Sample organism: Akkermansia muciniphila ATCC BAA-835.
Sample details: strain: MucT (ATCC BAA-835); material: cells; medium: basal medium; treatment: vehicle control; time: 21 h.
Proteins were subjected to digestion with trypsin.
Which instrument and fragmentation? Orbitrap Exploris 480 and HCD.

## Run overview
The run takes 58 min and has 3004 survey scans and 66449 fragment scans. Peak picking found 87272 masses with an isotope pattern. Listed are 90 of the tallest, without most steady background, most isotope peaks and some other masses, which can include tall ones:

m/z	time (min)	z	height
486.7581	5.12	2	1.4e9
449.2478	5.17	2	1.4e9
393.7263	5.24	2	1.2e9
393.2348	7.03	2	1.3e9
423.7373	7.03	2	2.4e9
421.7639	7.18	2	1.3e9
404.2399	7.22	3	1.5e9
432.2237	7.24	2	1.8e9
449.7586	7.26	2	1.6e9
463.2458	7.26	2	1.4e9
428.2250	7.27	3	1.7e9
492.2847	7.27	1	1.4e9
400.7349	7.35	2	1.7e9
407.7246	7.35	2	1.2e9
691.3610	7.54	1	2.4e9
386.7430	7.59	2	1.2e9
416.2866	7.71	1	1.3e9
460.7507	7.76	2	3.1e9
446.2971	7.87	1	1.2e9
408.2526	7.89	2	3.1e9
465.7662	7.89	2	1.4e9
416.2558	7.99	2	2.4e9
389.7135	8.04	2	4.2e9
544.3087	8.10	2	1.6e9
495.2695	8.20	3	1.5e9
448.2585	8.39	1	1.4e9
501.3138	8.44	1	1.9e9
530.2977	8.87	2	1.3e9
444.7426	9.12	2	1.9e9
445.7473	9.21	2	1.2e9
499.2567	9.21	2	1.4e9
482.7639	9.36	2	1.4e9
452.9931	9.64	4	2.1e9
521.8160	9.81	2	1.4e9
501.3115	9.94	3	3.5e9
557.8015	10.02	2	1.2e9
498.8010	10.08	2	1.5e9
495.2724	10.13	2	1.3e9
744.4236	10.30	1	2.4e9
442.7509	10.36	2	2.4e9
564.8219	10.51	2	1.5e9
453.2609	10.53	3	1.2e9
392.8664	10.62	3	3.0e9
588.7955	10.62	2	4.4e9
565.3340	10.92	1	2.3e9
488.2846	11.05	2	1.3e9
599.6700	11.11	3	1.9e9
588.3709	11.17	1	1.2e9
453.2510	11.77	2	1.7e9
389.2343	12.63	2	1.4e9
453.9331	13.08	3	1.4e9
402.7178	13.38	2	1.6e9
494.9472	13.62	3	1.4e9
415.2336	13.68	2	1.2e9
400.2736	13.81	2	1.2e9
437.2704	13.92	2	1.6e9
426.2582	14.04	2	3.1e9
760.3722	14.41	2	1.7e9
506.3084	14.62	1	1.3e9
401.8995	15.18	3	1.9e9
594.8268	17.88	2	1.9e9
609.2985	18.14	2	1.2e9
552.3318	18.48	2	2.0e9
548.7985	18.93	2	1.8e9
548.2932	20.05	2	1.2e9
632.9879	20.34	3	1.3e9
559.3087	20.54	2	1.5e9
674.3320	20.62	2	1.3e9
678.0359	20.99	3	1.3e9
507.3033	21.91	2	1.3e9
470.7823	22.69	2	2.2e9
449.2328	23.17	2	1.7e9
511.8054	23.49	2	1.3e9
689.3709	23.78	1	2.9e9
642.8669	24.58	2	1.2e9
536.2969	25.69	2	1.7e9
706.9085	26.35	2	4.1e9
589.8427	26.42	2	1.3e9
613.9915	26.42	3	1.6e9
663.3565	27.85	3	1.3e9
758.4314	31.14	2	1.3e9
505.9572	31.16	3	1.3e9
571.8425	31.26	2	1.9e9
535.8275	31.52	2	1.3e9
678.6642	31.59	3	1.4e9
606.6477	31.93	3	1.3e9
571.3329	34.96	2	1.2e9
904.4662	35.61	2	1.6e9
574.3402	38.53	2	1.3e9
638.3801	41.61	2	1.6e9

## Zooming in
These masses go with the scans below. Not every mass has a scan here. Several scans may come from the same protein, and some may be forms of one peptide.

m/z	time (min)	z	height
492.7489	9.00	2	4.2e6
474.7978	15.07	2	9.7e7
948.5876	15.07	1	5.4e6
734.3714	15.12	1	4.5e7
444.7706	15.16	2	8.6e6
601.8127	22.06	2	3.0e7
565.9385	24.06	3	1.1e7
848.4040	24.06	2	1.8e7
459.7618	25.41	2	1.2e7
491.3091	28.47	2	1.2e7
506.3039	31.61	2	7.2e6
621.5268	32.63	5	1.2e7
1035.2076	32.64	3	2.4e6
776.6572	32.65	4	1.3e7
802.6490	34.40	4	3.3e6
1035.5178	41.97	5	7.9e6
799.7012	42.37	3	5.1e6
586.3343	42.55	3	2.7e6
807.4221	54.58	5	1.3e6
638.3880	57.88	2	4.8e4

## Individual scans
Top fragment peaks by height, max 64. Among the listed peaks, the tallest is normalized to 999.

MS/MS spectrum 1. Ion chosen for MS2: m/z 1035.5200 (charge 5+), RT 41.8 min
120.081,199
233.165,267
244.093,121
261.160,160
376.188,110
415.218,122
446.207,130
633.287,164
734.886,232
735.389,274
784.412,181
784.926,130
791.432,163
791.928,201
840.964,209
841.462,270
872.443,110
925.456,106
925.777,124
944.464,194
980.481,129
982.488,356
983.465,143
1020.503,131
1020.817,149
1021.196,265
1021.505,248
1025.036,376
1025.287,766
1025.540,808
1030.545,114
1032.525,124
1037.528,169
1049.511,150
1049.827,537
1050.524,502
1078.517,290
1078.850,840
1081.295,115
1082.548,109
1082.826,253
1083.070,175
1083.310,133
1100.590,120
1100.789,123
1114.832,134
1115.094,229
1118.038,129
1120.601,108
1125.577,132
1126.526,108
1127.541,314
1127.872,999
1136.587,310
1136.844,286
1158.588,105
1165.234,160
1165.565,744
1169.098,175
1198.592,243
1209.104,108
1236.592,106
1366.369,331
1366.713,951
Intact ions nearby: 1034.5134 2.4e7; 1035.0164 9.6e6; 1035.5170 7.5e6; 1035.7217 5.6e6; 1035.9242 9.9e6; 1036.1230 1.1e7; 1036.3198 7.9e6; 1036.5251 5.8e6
Assignments: no assignments
Top hit: no confident match

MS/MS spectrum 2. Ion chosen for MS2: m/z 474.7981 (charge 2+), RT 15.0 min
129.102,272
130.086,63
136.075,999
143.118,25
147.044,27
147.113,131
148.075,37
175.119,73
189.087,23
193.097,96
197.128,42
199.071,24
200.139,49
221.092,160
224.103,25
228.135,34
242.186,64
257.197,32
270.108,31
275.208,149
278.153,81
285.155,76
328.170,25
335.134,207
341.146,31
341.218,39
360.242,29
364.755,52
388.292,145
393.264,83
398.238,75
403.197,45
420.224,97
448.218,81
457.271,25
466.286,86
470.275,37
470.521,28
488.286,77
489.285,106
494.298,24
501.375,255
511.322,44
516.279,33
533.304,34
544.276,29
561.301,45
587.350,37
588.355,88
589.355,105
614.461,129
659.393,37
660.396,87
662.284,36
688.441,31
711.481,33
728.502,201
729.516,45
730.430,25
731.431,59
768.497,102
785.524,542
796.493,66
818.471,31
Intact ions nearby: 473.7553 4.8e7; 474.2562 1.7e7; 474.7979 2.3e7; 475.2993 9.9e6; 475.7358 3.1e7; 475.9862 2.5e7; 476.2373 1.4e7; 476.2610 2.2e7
Assignments:
129.102	y1-H2O
130.086	y1-NH3
136.075	Imm-Y
147.113	y1
193.097	a2
200.139	internal NI-CO
221.092	b2
228.135	internal NI
242.186	internal LK
257.197	y2-H2O
275.208	y2
285.155	internal GNI
335.134	b3
341.218	internal NII
364.755	y6++
388.292	y3
393.264	y7++
398.238	internal GNII
420.224	a4
448.218	b4
466.286	prec-NH3++
501.375	y4
533.304	a5
544.276	b5-NH3
561.301	b5
614.461	y5
711.481	y6-NH3
728.502	y6
768.497	y7-NH3
785.524	y7
Top hit: YGNIILKK
Reliability: 99%

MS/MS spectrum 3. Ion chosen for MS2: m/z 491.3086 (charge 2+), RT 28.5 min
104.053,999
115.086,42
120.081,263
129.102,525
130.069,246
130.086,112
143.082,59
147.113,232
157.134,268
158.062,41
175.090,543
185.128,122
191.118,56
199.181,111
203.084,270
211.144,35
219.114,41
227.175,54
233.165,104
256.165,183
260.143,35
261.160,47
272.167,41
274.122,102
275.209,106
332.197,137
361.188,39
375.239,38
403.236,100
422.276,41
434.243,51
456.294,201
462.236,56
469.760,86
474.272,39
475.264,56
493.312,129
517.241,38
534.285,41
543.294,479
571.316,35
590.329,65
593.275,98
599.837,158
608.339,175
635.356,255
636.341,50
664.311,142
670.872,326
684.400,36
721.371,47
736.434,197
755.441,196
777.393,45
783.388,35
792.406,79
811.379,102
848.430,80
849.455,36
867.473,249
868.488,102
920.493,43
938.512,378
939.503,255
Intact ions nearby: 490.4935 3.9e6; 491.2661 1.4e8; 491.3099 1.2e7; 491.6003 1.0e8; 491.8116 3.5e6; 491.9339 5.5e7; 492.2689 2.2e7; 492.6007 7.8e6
Assignments:
199.181	a2
227.175	b2
456.294	y4
571.316	y5
684.400	y6
755.441	y7
Top hit: ILAIDPAIR
Reliability: 90%
Likely interfering peptide: MAAIFAMKDAFKK [z=3] - y1 147.113, b2 203.084, b3 274.122, y2 275.209, y3 422.276, y4 493.312, y5 608.339, y6 736.434, y7 867.473, y8 938.512

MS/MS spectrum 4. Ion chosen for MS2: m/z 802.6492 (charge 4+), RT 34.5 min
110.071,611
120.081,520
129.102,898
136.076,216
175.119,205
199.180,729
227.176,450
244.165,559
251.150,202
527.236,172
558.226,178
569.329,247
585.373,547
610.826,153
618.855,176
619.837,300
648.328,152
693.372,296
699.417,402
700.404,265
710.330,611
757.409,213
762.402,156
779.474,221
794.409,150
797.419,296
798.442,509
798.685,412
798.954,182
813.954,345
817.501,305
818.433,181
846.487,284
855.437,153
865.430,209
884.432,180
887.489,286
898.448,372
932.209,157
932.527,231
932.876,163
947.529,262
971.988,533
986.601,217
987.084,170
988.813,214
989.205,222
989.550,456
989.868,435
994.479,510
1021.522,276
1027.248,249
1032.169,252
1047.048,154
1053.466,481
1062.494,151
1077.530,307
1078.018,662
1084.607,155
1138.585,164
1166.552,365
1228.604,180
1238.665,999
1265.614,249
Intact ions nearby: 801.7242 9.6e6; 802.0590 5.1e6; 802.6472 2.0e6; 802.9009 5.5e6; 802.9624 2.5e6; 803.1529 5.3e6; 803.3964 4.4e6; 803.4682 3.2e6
Assignments:
110.071	Imm-H
120.081	Imm-F
175.119	y1
199.180	a2
227.176	b2
527.236	b10++
585.373	y5
610.826	y11-H2O++
619.837	y11++
648.328	y17+++
693.372	y12++
699.417	y6
797.419	y14++
846.487	y7
898.448	y16++
947.529	y8
971.988	y17++
994.479	y27+++
1021.522	y18++
1032.169	y28+++
1053.466	b10
1062.494	b20++
1166.552	b11
1228.604	y22++
1238.665	y11
1265.614	b12
Top hit: ILAEMGHGDEIVFSDAHFPGHTFNPTVLR
Reliability: 99%

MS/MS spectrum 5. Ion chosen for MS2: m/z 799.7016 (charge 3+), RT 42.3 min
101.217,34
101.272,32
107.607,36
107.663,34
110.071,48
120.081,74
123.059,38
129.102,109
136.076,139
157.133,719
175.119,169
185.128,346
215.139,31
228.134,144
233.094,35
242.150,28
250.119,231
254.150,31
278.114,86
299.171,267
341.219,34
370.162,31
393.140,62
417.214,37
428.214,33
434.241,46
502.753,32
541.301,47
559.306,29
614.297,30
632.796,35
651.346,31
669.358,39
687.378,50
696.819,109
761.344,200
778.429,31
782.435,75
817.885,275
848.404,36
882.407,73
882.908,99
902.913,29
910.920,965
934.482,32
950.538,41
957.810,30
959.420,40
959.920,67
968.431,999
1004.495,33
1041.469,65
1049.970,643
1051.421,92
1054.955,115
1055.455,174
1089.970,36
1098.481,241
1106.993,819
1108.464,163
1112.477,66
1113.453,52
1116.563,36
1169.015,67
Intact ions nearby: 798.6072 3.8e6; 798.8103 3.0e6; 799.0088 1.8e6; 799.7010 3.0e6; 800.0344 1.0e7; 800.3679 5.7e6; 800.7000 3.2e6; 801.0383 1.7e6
Assignments:
120.081	Imm-F
136.076	Imm-Y
157.133	a2
175.119	y1
185.128	b2
228.134	internal LN
250.119	internal NY-CO
278.114	internal NY
299.171	b3
393.140	internal NYD
502.753	y7++
614.297	y4
632.796	y9++
696.819	y10++
761.344	y11++
817.885	y12++
848.404	y6
882.407	y13++
882.908	y13++ isotope
910.920	y14++
959.420	y15-H2O++
959.920	y15-NH3++
968.431	y15++
1004.495	y7
1049.970	y16++
1098.481	y17-NH3++
1106.993	y17++
Top hit: ALNYDGEIEQMERYAFYER
Reliability: 99%

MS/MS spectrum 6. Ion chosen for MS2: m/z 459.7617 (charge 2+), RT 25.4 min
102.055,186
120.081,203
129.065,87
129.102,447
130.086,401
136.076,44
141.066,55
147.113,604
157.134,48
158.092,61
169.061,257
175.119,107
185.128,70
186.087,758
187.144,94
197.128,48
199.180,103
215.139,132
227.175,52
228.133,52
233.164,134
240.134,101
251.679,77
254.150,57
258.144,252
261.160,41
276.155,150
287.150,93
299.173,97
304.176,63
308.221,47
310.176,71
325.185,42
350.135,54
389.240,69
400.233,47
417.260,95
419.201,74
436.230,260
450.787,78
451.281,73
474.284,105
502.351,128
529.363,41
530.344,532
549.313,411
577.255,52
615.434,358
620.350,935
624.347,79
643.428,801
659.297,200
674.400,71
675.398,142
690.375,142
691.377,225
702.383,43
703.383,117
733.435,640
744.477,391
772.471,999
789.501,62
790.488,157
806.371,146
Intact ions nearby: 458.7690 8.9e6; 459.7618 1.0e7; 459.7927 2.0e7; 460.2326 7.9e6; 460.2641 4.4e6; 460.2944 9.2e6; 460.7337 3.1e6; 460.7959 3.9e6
Assignments:
120.081	Imm-F
158.092	a2
169.061	b2-NH3
175.119	y1
186.087	b2
299.173	b3
419.201	y3-NH3
436.230	y3
549.313	y4
620.350	y5
733.435	y6
Top hit: GQIAIFNR
Reliability: 99%
Likely interfering peptide: FRLILEK [z=2] - y1 147.113, y2 276.155, b2 304.176, y3 389.240, b3 417.260, b4 530.344, b5 643.428, b6 772.471

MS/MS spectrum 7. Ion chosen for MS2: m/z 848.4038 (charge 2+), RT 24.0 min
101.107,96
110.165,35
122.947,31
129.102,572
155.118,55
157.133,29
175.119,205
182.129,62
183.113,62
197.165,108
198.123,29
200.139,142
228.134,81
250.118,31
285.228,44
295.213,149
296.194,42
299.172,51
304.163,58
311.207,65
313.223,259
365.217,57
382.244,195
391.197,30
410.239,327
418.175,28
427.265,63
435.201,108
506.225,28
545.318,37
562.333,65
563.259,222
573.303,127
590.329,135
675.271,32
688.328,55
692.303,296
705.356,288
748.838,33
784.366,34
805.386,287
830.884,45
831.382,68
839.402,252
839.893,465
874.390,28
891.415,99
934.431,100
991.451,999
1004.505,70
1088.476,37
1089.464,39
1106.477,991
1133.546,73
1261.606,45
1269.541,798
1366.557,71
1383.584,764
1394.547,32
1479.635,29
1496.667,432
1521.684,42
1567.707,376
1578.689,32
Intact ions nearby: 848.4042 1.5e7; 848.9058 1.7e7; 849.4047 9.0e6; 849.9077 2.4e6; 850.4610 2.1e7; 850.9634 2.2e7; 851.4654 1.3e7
Assignments:
101.107	a1
175.119	y1
182.129	b2-H2O
183.113	b2-NH3
200.139	b2
228.134	internal LN
285.228	a3
295.213	b3-H2O
296.194	b3-NH3
299.172	internal ALN
304.163	y2
313.223	b3
391.197	internal LNY
410.239	b4-NH3
418.175	y3-NH3
427.265	b4
435.201	y3
506.225	internal LNYD
562.333	a5
563.259	y4
573.303	b5-NH3
590.329	b5
675.271	y5-NH3
688.328	b6-NH3
692.303	y5
705.356	b6
748.838	y12++
805.386	y6
839.402	prec-H2O++
839.893	prec-NH3++
874.390	b8-NH3
891.415	b8
934.431	y7
991.451	y8
1004.505	b9
1088.476	y9-H2O
1106.477	y9
1133.546	b10
1261.606	b11
1269.541	y10
1366.557	y11-NH3
1383.584	y11
1479.635	y12-NH3
1496.667	y12
1521.684	b13
1567.707	y13
Top hit: KALNYDGEIEQMER
Reliability: 99%

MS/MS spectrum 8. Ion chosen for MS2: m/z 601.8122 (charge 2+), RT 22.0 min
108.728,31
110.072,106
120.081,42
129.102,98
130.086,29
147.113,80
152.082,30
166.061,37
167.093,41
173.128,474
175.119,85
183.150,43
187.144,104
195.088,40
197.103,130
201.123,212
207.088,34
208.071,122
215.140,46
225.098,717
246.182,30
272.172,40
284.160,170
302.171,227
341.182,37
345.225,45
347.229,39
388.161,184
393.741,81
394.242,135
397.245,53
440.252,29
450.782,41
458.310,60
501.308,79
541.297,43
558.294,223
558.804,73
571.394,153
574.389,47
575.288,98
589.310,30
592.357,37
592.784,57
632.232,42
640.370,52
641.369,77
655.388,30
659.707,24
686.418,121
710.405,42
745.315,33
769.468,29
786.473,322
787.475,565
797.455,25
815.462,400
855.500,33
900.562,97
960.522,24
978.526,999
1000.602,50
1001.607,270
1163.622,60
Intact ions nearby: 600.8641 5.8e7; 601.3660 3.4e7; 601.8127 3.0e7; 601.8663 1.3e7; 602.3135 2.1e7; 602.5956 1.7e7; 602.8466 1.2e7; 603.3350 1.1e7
Assignments:
110.072	Imm-H
175.119	y1
197.103	a2
207.088	b2-H2O
225.098	b2
345.225	y3
388.161	b3
458.310	y4
558.294	y9++
571.394	y5
632.232	b5
686.418	y6
745.315	b6
797.455	y7-H2O
815.462	y7
960.522	y8-H2O
978.526	y8
Top hit: SHYEDIIAVR
Reliability: 99%
Likely interfering peptide: SITLPDKVTVK [z=2] - y1 147.113, b2 201.123, y2 246.182, b3 302.171, y3 347.229, y5 574.389, y7 786.473, y9 1000.602

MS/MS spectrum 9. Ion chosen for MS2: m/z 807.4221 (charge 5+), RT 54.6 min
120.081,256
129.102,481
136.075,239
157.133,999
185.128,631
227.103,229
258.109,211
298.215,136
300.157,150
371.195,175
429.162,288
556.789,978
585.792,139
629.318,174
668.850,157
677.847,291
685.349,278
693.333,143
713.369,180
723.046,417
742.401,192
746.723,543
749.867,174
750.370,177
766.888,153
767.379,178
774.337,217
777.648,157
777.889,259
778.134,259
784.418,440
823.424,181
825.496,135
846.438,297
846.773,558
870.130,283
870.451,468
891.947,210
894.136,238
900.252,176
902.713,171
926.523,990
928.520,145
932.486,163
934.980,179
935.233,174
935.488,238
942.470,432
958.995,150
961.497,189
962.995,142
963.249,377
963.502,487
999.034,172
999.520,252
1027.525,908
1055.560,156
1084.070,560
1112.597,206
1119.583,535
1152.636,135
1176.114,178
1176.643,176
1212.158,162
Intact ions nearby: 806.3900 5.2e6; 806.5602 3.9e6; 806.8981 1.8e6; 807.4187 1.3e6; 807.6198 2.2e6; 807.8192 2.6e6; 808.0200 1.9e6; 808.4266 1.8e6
Assignments:
120.081	Imm-F
157.133	a2
185.128	b2
227.103	internal PE
258.109	internal DAA
298.215	b3
300.157	internal DAL
371.195	internal ADAL
429.162	internal PESD
556.789	y9++
668.850	b12-H2O++
677.847	b12++
685.349	y18+++
693.333	y12++
713.369	b13++
723.046	y19+++
746.723	y20+++
774.337	y6
784.418	y21+++
823.424	y14++
825.496	b7
846.438	y23+++
846.773	y23+++ isotope
870.130	y24+++
891.947	y15++
926.523	b8
942.470	y16++
1027.525	y18++
1084.070	y19++
1119.583	y20++
1152.636	b10
1176.114	y21++
Top hit: ALLELRETPESDAADALAIGLTHLFSADPLKAHMMER
Reliability: 90%

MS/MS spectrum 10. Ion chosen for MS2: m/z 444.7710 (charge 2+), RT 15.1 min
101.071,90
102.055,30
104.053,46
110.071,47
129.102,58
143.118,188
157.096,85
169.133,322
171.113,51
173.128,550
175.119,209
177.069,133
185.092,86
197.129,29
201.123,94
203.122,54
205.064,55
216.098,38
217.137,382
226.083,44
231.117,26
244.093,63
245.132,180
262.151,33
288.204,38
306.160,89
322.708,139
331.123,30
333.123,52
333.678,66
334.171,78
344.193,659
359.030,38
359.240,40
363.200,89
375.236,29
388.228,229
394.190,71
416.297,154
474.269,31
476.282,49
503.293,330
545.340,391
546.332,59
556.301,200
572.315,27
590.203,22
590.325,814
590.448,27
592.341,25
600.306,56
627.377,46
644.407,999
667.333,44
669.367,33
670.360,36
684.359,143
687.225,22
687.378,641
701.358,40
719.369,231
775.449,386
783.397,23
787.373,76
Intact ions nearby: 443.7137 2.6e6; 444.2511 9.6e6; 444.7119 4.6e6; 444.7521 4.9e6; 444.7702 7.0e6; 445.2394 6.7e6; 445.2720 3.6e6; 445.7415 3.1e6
Assignments:
102.055	Imm-E
104.053	Imm-M
175.119	y1
217.137	a2
245.132	b2
288.204	y2
322.708	y5++
388.228	y6++
416.297	y3
545.340	y4
627.377	y5-NH3
644.407	y5
775.449	y6
Top hit: LMVEKLR
Reliability: 99%
Likely interfering peptide: GIENITSR [z=2] - b2 171.113, y2 262.151, y3 363.200, y4 476.282, y5 590.325, y6 719.369

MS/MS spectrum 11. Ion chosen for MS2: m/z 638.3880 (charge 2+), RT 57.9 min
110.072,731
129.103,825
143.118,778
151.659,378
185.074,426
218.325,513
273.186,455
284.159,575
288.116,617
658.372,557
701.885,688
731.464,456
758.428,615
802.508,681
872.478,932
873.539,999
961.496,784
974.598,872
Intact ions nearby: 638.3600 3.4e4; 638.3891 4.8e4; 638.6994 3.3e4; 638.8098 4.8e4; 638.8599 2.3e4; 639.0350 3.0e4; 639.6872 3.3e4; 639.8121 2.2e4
Assignments: no assignments
Top hit: unknown

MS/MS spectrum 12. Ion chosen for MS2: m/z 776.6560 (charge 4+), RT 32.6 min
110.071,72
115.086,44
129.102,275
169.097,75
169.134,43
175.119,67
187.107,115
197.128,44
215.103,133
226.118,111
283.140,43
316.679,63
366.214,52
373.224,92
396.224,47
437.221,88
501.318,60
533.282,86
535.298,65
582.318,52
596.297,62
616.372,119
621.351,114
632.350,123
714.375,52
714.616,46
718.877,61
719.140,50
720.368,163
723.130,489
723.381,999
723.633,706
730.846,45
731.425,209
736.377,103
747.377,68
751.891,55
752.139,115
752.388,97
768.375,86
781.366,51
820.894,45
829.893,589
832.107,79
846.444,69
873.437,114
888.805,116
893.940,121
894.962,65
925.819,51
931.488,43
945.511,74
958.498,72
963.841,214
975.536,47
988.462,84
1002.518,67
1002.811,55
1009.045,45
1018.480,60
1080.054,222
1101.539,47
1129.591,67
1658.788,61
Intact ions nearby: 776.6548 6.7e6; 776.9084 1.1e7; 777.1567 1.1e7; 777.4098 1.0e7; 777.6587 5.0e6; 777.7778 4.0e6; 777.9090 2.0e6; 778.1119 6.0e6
Assignments:
110.071	Imm-H
175.119	y1
187.107	a2
215.103	b2
283.140	internal PQG
373.224	internal PFK
396.224	internal PQGL
437.221	y6++
501.318	internal PFKK
533.282	internal PQGLH
596.297	y14+++
621.351	y4
632.350	internal PQGLHV
720.368	y17+++
723.130	y24++++
723.381	y24++++ isotope
723.633	y24++++ 2nd isotope
730.846	y11++
736.377	y5
747.377	b7
751.891	y25++++
752.139	y25++++ isotope
752.388	y25++++ 2nd isotope
781.366	y12++
820.894	y13-H2O++
829.893	y13++
832.107	y20+++
846.444	b8
873.437	y6
888.805	y22+++
893.940	y14++
931.488	y23+++
945.511	b9
963.841	y24+++
988.462	y7
1080.054	y17++
1101.539	y8
1129.591	y18++
1658.788	y13
Top hit: VDPQGLHVVPFKKPTTEELDHDFLWR
Reliability: 99%

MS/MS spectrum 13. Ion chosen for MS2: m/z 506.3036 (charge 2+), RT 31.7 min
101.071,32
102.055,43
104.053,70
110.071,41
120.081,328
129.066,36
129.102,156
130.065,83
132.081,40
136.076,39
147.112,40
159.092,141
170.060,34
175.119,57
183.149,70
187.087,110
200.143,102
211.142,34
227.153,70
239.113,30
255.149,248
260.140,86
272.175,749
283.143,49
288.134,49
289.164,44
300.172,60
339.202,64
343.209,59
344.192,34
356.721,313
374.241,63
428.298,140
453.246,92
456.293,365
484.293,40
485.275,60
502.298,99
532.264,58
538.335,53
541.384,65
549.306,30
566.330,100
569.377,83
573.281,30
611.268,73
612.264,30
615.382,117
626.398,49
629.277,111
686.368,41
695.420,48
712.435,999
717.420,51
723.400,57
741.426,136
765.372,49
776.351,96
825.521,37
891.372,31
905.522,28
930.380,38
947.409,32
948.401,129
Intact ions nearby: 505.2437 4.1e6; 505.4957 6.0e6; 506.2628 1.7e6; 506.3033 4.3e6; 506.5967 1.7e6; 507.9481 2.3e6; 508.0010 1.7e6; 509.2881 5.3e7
Assignments:
101.071	Imm-Q
129.102	y1-H2O
147.112	y1
159.092	Imm-W
183.149	internal IP-CO
211.142	internal IP
272.175	a2
300.172	b2
339.202	internal PLQ
356.721	y6++
374.241	y3
453.246	internal PLQN
485.275	y4-NH3
502.298	y4
566.330	internal PLQNL
615.382	y5
712.435	y6
825.521	y7
Top hit: WIPLQNLK
Reliability: 75%
Could also be: WIPLQNIK (20%)
Mass alone cannot separate the I and L versions.

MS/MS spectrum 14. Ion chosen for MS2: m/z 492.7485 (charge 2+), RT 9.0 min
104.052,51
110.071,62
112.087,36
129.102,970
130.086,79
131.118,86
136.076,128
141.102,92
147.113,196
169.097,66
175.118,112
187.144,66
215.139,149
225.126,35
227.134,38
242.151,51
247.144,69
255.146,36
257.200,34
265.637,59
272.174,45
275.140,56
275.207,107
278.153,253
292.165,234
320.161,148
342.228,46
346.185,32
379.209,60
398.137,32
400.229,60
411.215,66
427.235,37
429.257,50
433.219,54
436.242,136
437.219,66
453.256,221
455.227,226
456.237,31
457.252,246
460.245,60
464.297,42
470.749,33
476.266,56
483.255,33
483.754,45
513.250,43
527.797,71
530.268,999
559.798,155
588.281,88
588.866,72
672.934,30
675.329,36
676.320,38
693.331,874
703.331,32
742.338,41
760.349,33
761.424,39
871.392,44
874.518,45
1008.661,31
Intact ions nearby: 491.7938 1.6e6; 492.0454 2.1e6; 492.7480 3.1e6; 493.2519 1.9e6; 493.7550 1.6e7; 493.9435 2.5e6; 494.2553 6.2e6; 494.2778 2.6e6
Assignments:
112.087	Imm-R-NH3
136.076	Imm-Y
175.118	y1
265.637	y5++
275.140	b2-NH3
292.165	b2
320.161	b5++
346.185	y3
411.215	y7++
427.235	a3
433.219	y4
437.219	b3-H2O
455.227	b3
530.268	y5
675.329	y6-H2O
693.331	y6
Top hit: YKYPSGNR
Reliability: 99%

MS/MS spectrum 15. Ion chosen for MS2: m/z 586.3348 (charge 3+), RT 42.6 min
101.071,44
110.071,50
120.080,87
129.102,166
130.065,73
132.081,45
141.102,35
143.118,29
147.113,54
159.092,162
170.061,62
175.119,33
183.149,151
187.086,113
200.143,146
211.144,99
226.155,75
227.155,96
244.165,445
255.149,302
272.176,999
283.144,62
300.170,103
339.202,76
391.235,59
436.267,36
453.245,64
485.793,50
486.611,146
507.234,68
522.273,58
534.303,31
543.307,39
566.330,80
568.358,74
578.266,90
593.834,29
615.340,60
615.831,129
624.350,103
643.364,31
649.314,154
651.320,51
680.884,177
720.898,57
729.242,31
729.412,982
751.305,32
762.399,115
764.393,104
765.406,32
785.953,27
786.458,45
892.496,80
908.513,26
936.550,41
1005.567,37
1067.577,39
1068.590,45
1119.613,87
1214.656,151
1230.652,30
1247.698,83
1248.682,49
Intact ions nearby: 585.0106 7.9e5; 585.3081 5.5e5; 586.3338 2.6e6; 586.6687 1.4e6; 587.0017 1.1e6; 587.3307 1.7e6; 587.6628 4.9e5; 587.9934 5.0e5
Assignments:
101.071	Imm-Q
120.080	Imm-F
129.102	y1-H2O
147.113	y1
159.092	Imm-W
183.149	internal IP-CO
211.144	internal IP
226.155	y2-H2O
244.165	y2
272.176	a2
300.170	b2
339.202	internal PLQ
391.235	y3
453.245	internal PLQN
486.611	y12+++
522.273	y4
566.330	internal PLQNL
615.340	y10-H2O++
615.831	y10-NH3++
624.350	y10++
651.320	y5
680.884	y11++
720.898	y12-NH3++
729.412	y12++
764.393	y6
785.953	y13++
786.458	y13++ isotope
892.496	y7
1005.567	y8
1119.613	y9
1230.652	y10-NH3
1247.698	y10
Top hit: WIPLQNLKLEMFPK
Reliability: 75%
Could also be: WIPLQNIKLEMFPK (20%)
Mass alone cannot separate the I and L versions.

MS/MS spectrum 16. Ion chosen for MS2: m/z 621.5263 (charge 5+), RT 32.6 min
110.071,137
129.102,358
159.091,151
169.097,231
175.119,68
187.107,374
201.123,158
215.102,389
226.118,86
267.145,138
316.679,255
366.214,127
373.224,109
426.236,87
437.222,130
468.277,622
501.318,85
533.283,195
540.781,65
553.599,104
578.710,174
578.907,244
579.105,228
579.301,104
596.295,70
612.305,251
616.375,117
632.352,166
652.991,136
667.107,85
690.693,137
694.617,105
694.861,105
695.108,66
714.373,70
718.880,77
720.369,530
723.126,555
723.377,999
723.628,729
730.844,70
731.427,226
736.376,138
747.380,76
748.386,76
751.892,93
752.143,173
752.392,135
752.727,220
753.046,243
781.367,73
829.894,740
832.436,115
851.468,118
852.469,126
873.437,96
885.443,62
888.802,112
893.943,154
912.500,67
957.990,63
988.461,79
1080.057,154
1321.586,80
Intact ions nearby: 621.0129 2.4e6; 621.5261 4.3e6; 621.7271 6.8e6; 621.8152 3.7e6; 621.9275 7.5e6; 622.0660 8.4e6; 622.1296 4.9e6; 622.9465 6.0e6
The same neutral mass as scan 12, at another charge and at about the same time. Shared peaks include scan 12's y11++, y12++, y13++, y14++, y14+++, y17++, y17+++ and y22+++.
Assignments:
110.071	Imm-H
159.091	Imm-W
175.119	y1
187.107	a2
215.102	b2
373.224	internal PFK
437.222	y6++
501.318	internal PFKK
533.283	internal PQGLH
553.599	y13+++
578.710	y24^5
578.907	y24^5 isotope
579.105	y24^5 2nd isotope
579.301	y24^5 3rd isotope
596.295	y14+++
632.352	internal PQGLHV
720.369	y17+++
730.844	y11++
736.376	y5
747.380	b7
781.367	y12++
829.894	y13++
873.437	y6
888.802	y22+++
893.943	y14++
957.990	y15++
988.461	y7
1080.057	y17++
Top hit: VDPQGLHVVPFKKPTTEELDHDFLWR
Reliability: 99%

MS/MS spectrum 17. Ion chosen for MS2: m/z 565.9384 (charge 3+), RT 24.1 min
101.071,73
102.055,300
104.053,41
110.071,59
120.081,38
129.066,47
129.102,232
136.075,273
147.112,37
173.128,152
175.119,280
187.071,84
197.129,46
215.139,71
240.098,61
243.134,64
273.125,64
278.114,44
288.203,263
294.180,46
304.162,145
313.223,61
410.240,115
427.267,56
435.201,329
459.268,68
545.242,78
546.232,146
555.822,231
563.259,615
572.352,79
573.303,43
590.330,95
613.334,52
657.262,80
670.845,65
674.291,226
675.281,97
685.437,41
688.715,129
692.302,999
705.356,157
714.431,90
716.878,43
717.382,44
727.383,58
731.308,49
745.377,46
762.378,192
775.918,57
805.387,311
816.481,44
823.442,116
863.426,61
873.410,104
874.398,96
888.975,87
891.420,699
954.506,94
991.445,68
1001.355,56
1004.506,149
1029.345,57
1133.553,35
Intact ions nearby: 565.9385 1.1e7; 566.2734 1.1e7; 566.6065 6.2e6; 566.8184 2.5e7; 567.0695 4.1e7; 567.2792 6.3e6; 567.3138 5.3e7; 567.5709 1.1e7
The same neutral mass as scan 7, in a different charge state and at about the same time. The peaks in common include scan 7's b10, y1, y2, y3, y4, y5, y6 and y8.
Assignments:
101.071	Imm-Q
102.055	Imm-E
104.053	Imm-M
136.075	Imm-Y
175.119	y1
187.071	internal GE
215.139	internal EI-CO
243.134	internal EI
273.125	y4-H2O++
278.114	internal NY
304.162	y2
313.223	b3
410.240	b4-NH3
427.267	b4
435.201	y3
546.232	y4-NH3
563.259	y4
573.303	b5-NH3
590.330	b5
674.291	y5-H2O
675.281	y5-NH3
692.302	y5
705.356	b6
762.378	b7
805.387	y6
863.426	a8
873.410	b8-H2O
874.398	b8-NH3
891.420	b8
991.445	y8
1004.506	b9
1133.553	b10
Top hit: KALNYDGEIEQMER
Reliability: 99%

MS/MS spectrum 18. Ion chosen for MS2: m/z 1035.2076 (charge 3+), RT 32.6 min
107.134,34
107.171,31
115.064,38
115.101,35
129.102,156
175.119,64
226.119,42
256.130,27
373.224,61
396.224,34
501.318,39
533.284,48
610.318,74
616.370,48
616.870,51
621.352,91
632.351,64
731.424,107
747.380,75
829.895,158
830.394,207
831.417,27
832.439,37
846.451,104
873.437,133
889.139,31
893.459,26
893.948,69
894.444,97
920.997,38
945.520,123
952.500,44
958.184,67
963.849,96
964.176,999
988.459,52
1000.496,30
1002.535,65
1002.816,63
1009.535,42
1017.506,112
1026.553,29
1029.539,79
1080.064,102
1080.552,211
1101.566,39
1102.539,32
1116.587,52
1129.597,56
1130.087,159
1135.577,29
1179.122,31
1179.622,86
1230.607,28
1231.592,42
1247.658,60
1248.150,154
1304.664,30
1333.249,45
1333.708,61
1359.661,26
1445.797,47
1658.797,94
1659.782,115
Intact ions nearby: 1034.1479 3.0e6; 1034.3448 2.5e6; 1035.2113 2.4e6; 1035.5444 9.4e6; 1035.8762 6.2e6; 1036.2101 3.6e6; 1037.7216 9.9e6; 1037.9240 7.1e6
Same neutral mass as scan 16, at another charge and at about the same time. The peaks in common include scan 16's b7, y1, y6, y7, y13++, y14++ and y17++.
Assignments:
175.119	y1
373.224	internal PFK
396.224	internal PQGL
501.318	internal PFKK
533.284	internal PQGLH
610.318	b6
621.352	y4
632.351	internal PQGLHV
747.380	b7
829.895	y13++
830.394	y13++ isotope
846.451	b8
873.437	y6
893.948	y14++
894.444	y14++ isotope
945.520	b9
963.849	y24+++
988.459	y7
1029.539	prec-NH3+++
1080.064	y17++
1101.566	y8
1129.597	y18++
1179.122	y19++
1179.622	y19++ isotope
1230.607	y9
1247.658	y20++
1248.150	y20++ isotope
1658.797	y13
Top hit: VDPQGLHVVPFKKPTTEELDHDFLWR
Reliability: 90%

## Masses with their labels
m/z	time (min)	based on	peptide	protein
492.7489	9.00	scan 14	YKYPSGNR	Nudix hydrolase domain-containing protein (B2UNT5)
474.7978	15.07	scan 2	YGNIILKK	RbsD or FucU transport (B2UPN2)
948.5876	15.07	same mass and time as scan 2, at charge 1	YGNIILKK	RbsD or FucU transport (B2UPN2)
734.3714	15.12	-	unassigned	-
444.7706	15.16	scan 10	LMVEKLR	Nudix hydrolase domain-containing protein (B2UNT5)
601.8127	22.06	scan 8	SHYEDIIAVR	Nudix hydrolase domain-containing protein (B2UNT5)
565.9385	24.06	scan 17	KALNYDGEIEQMER	RbsD or FucU transport (B2UPN2)
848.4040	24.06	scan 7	KALNYDGEIEQMER	RbsD or FucU transport (B2UPN2)
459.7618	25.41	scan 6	GQIAIFNR	Nudix hydrolase domain-containing protein (B2UNT5)
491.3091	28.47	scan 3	ILAIDPAIR	ruvC
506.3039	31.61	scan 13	WIPLQNLK (I or L uncertain)	Nudix hydrolase domain-containing protein (B2UNT5)
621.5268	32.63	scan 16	VDPQGLHVVPFKKPTTEELDHDFLWR	Nudix hydrolase domain-containing protein (B2UNT5)
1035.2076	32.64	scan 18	VDPQGLHVVPFKKPTTEELDHDFLWR	Nudix hydrolase domain-containing protein (B2UNT5)
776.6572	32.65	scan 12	VDPQGLHVVPFKKPTTEELDHDFLWR	Nudix hydrolase domain-containing protein (B2UNT5)
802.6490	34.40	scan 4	ILAEMGHGDEIVFSDAHFPGHTFNPTVLR	RbsD or FucU transport (B2UPN2)
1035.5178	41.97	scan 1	unassigned	-
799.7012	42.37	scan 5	ALNYDGEIEQMERYAFYER	RbsD or FucU transport (B2UPN2)
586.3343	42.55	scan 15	WIPLQNLKLEMFPK (I or L uncertain)	Nudix hydrolase domain-containing protein (B2UNT5)
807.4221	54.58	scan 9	ALLELRETPESDAADALAIGLTHLFSADPLKAHMMER	ruvC
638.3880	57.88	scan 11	unassigned	-

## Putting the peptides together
- Scans 2, 4, 5, 7 and 17: 4 peptides of RbsD or FucU transport (Amuc_2101, B2UPN2). These scans cover residues 16-44, 91-110 and 126-133 of its 139 residues.
- Scans 3 and 9: 2 peptides of Crossover junction endodeoxyribonuclease RuvC (ruvC, B2UP63). These scans cover residues 3-11 and 128-164 of its 167 residues.
- Scans 6, 8, 10, 12, 13, 14, 15, 16 and 18: 7 peptides of Nudix hydrolase domain-containing protein (Amuc_0467, B2UNT5). These scans cover residues 80-87, 124-137, 260-285, 294-311 and 421-427 of its 447 residues.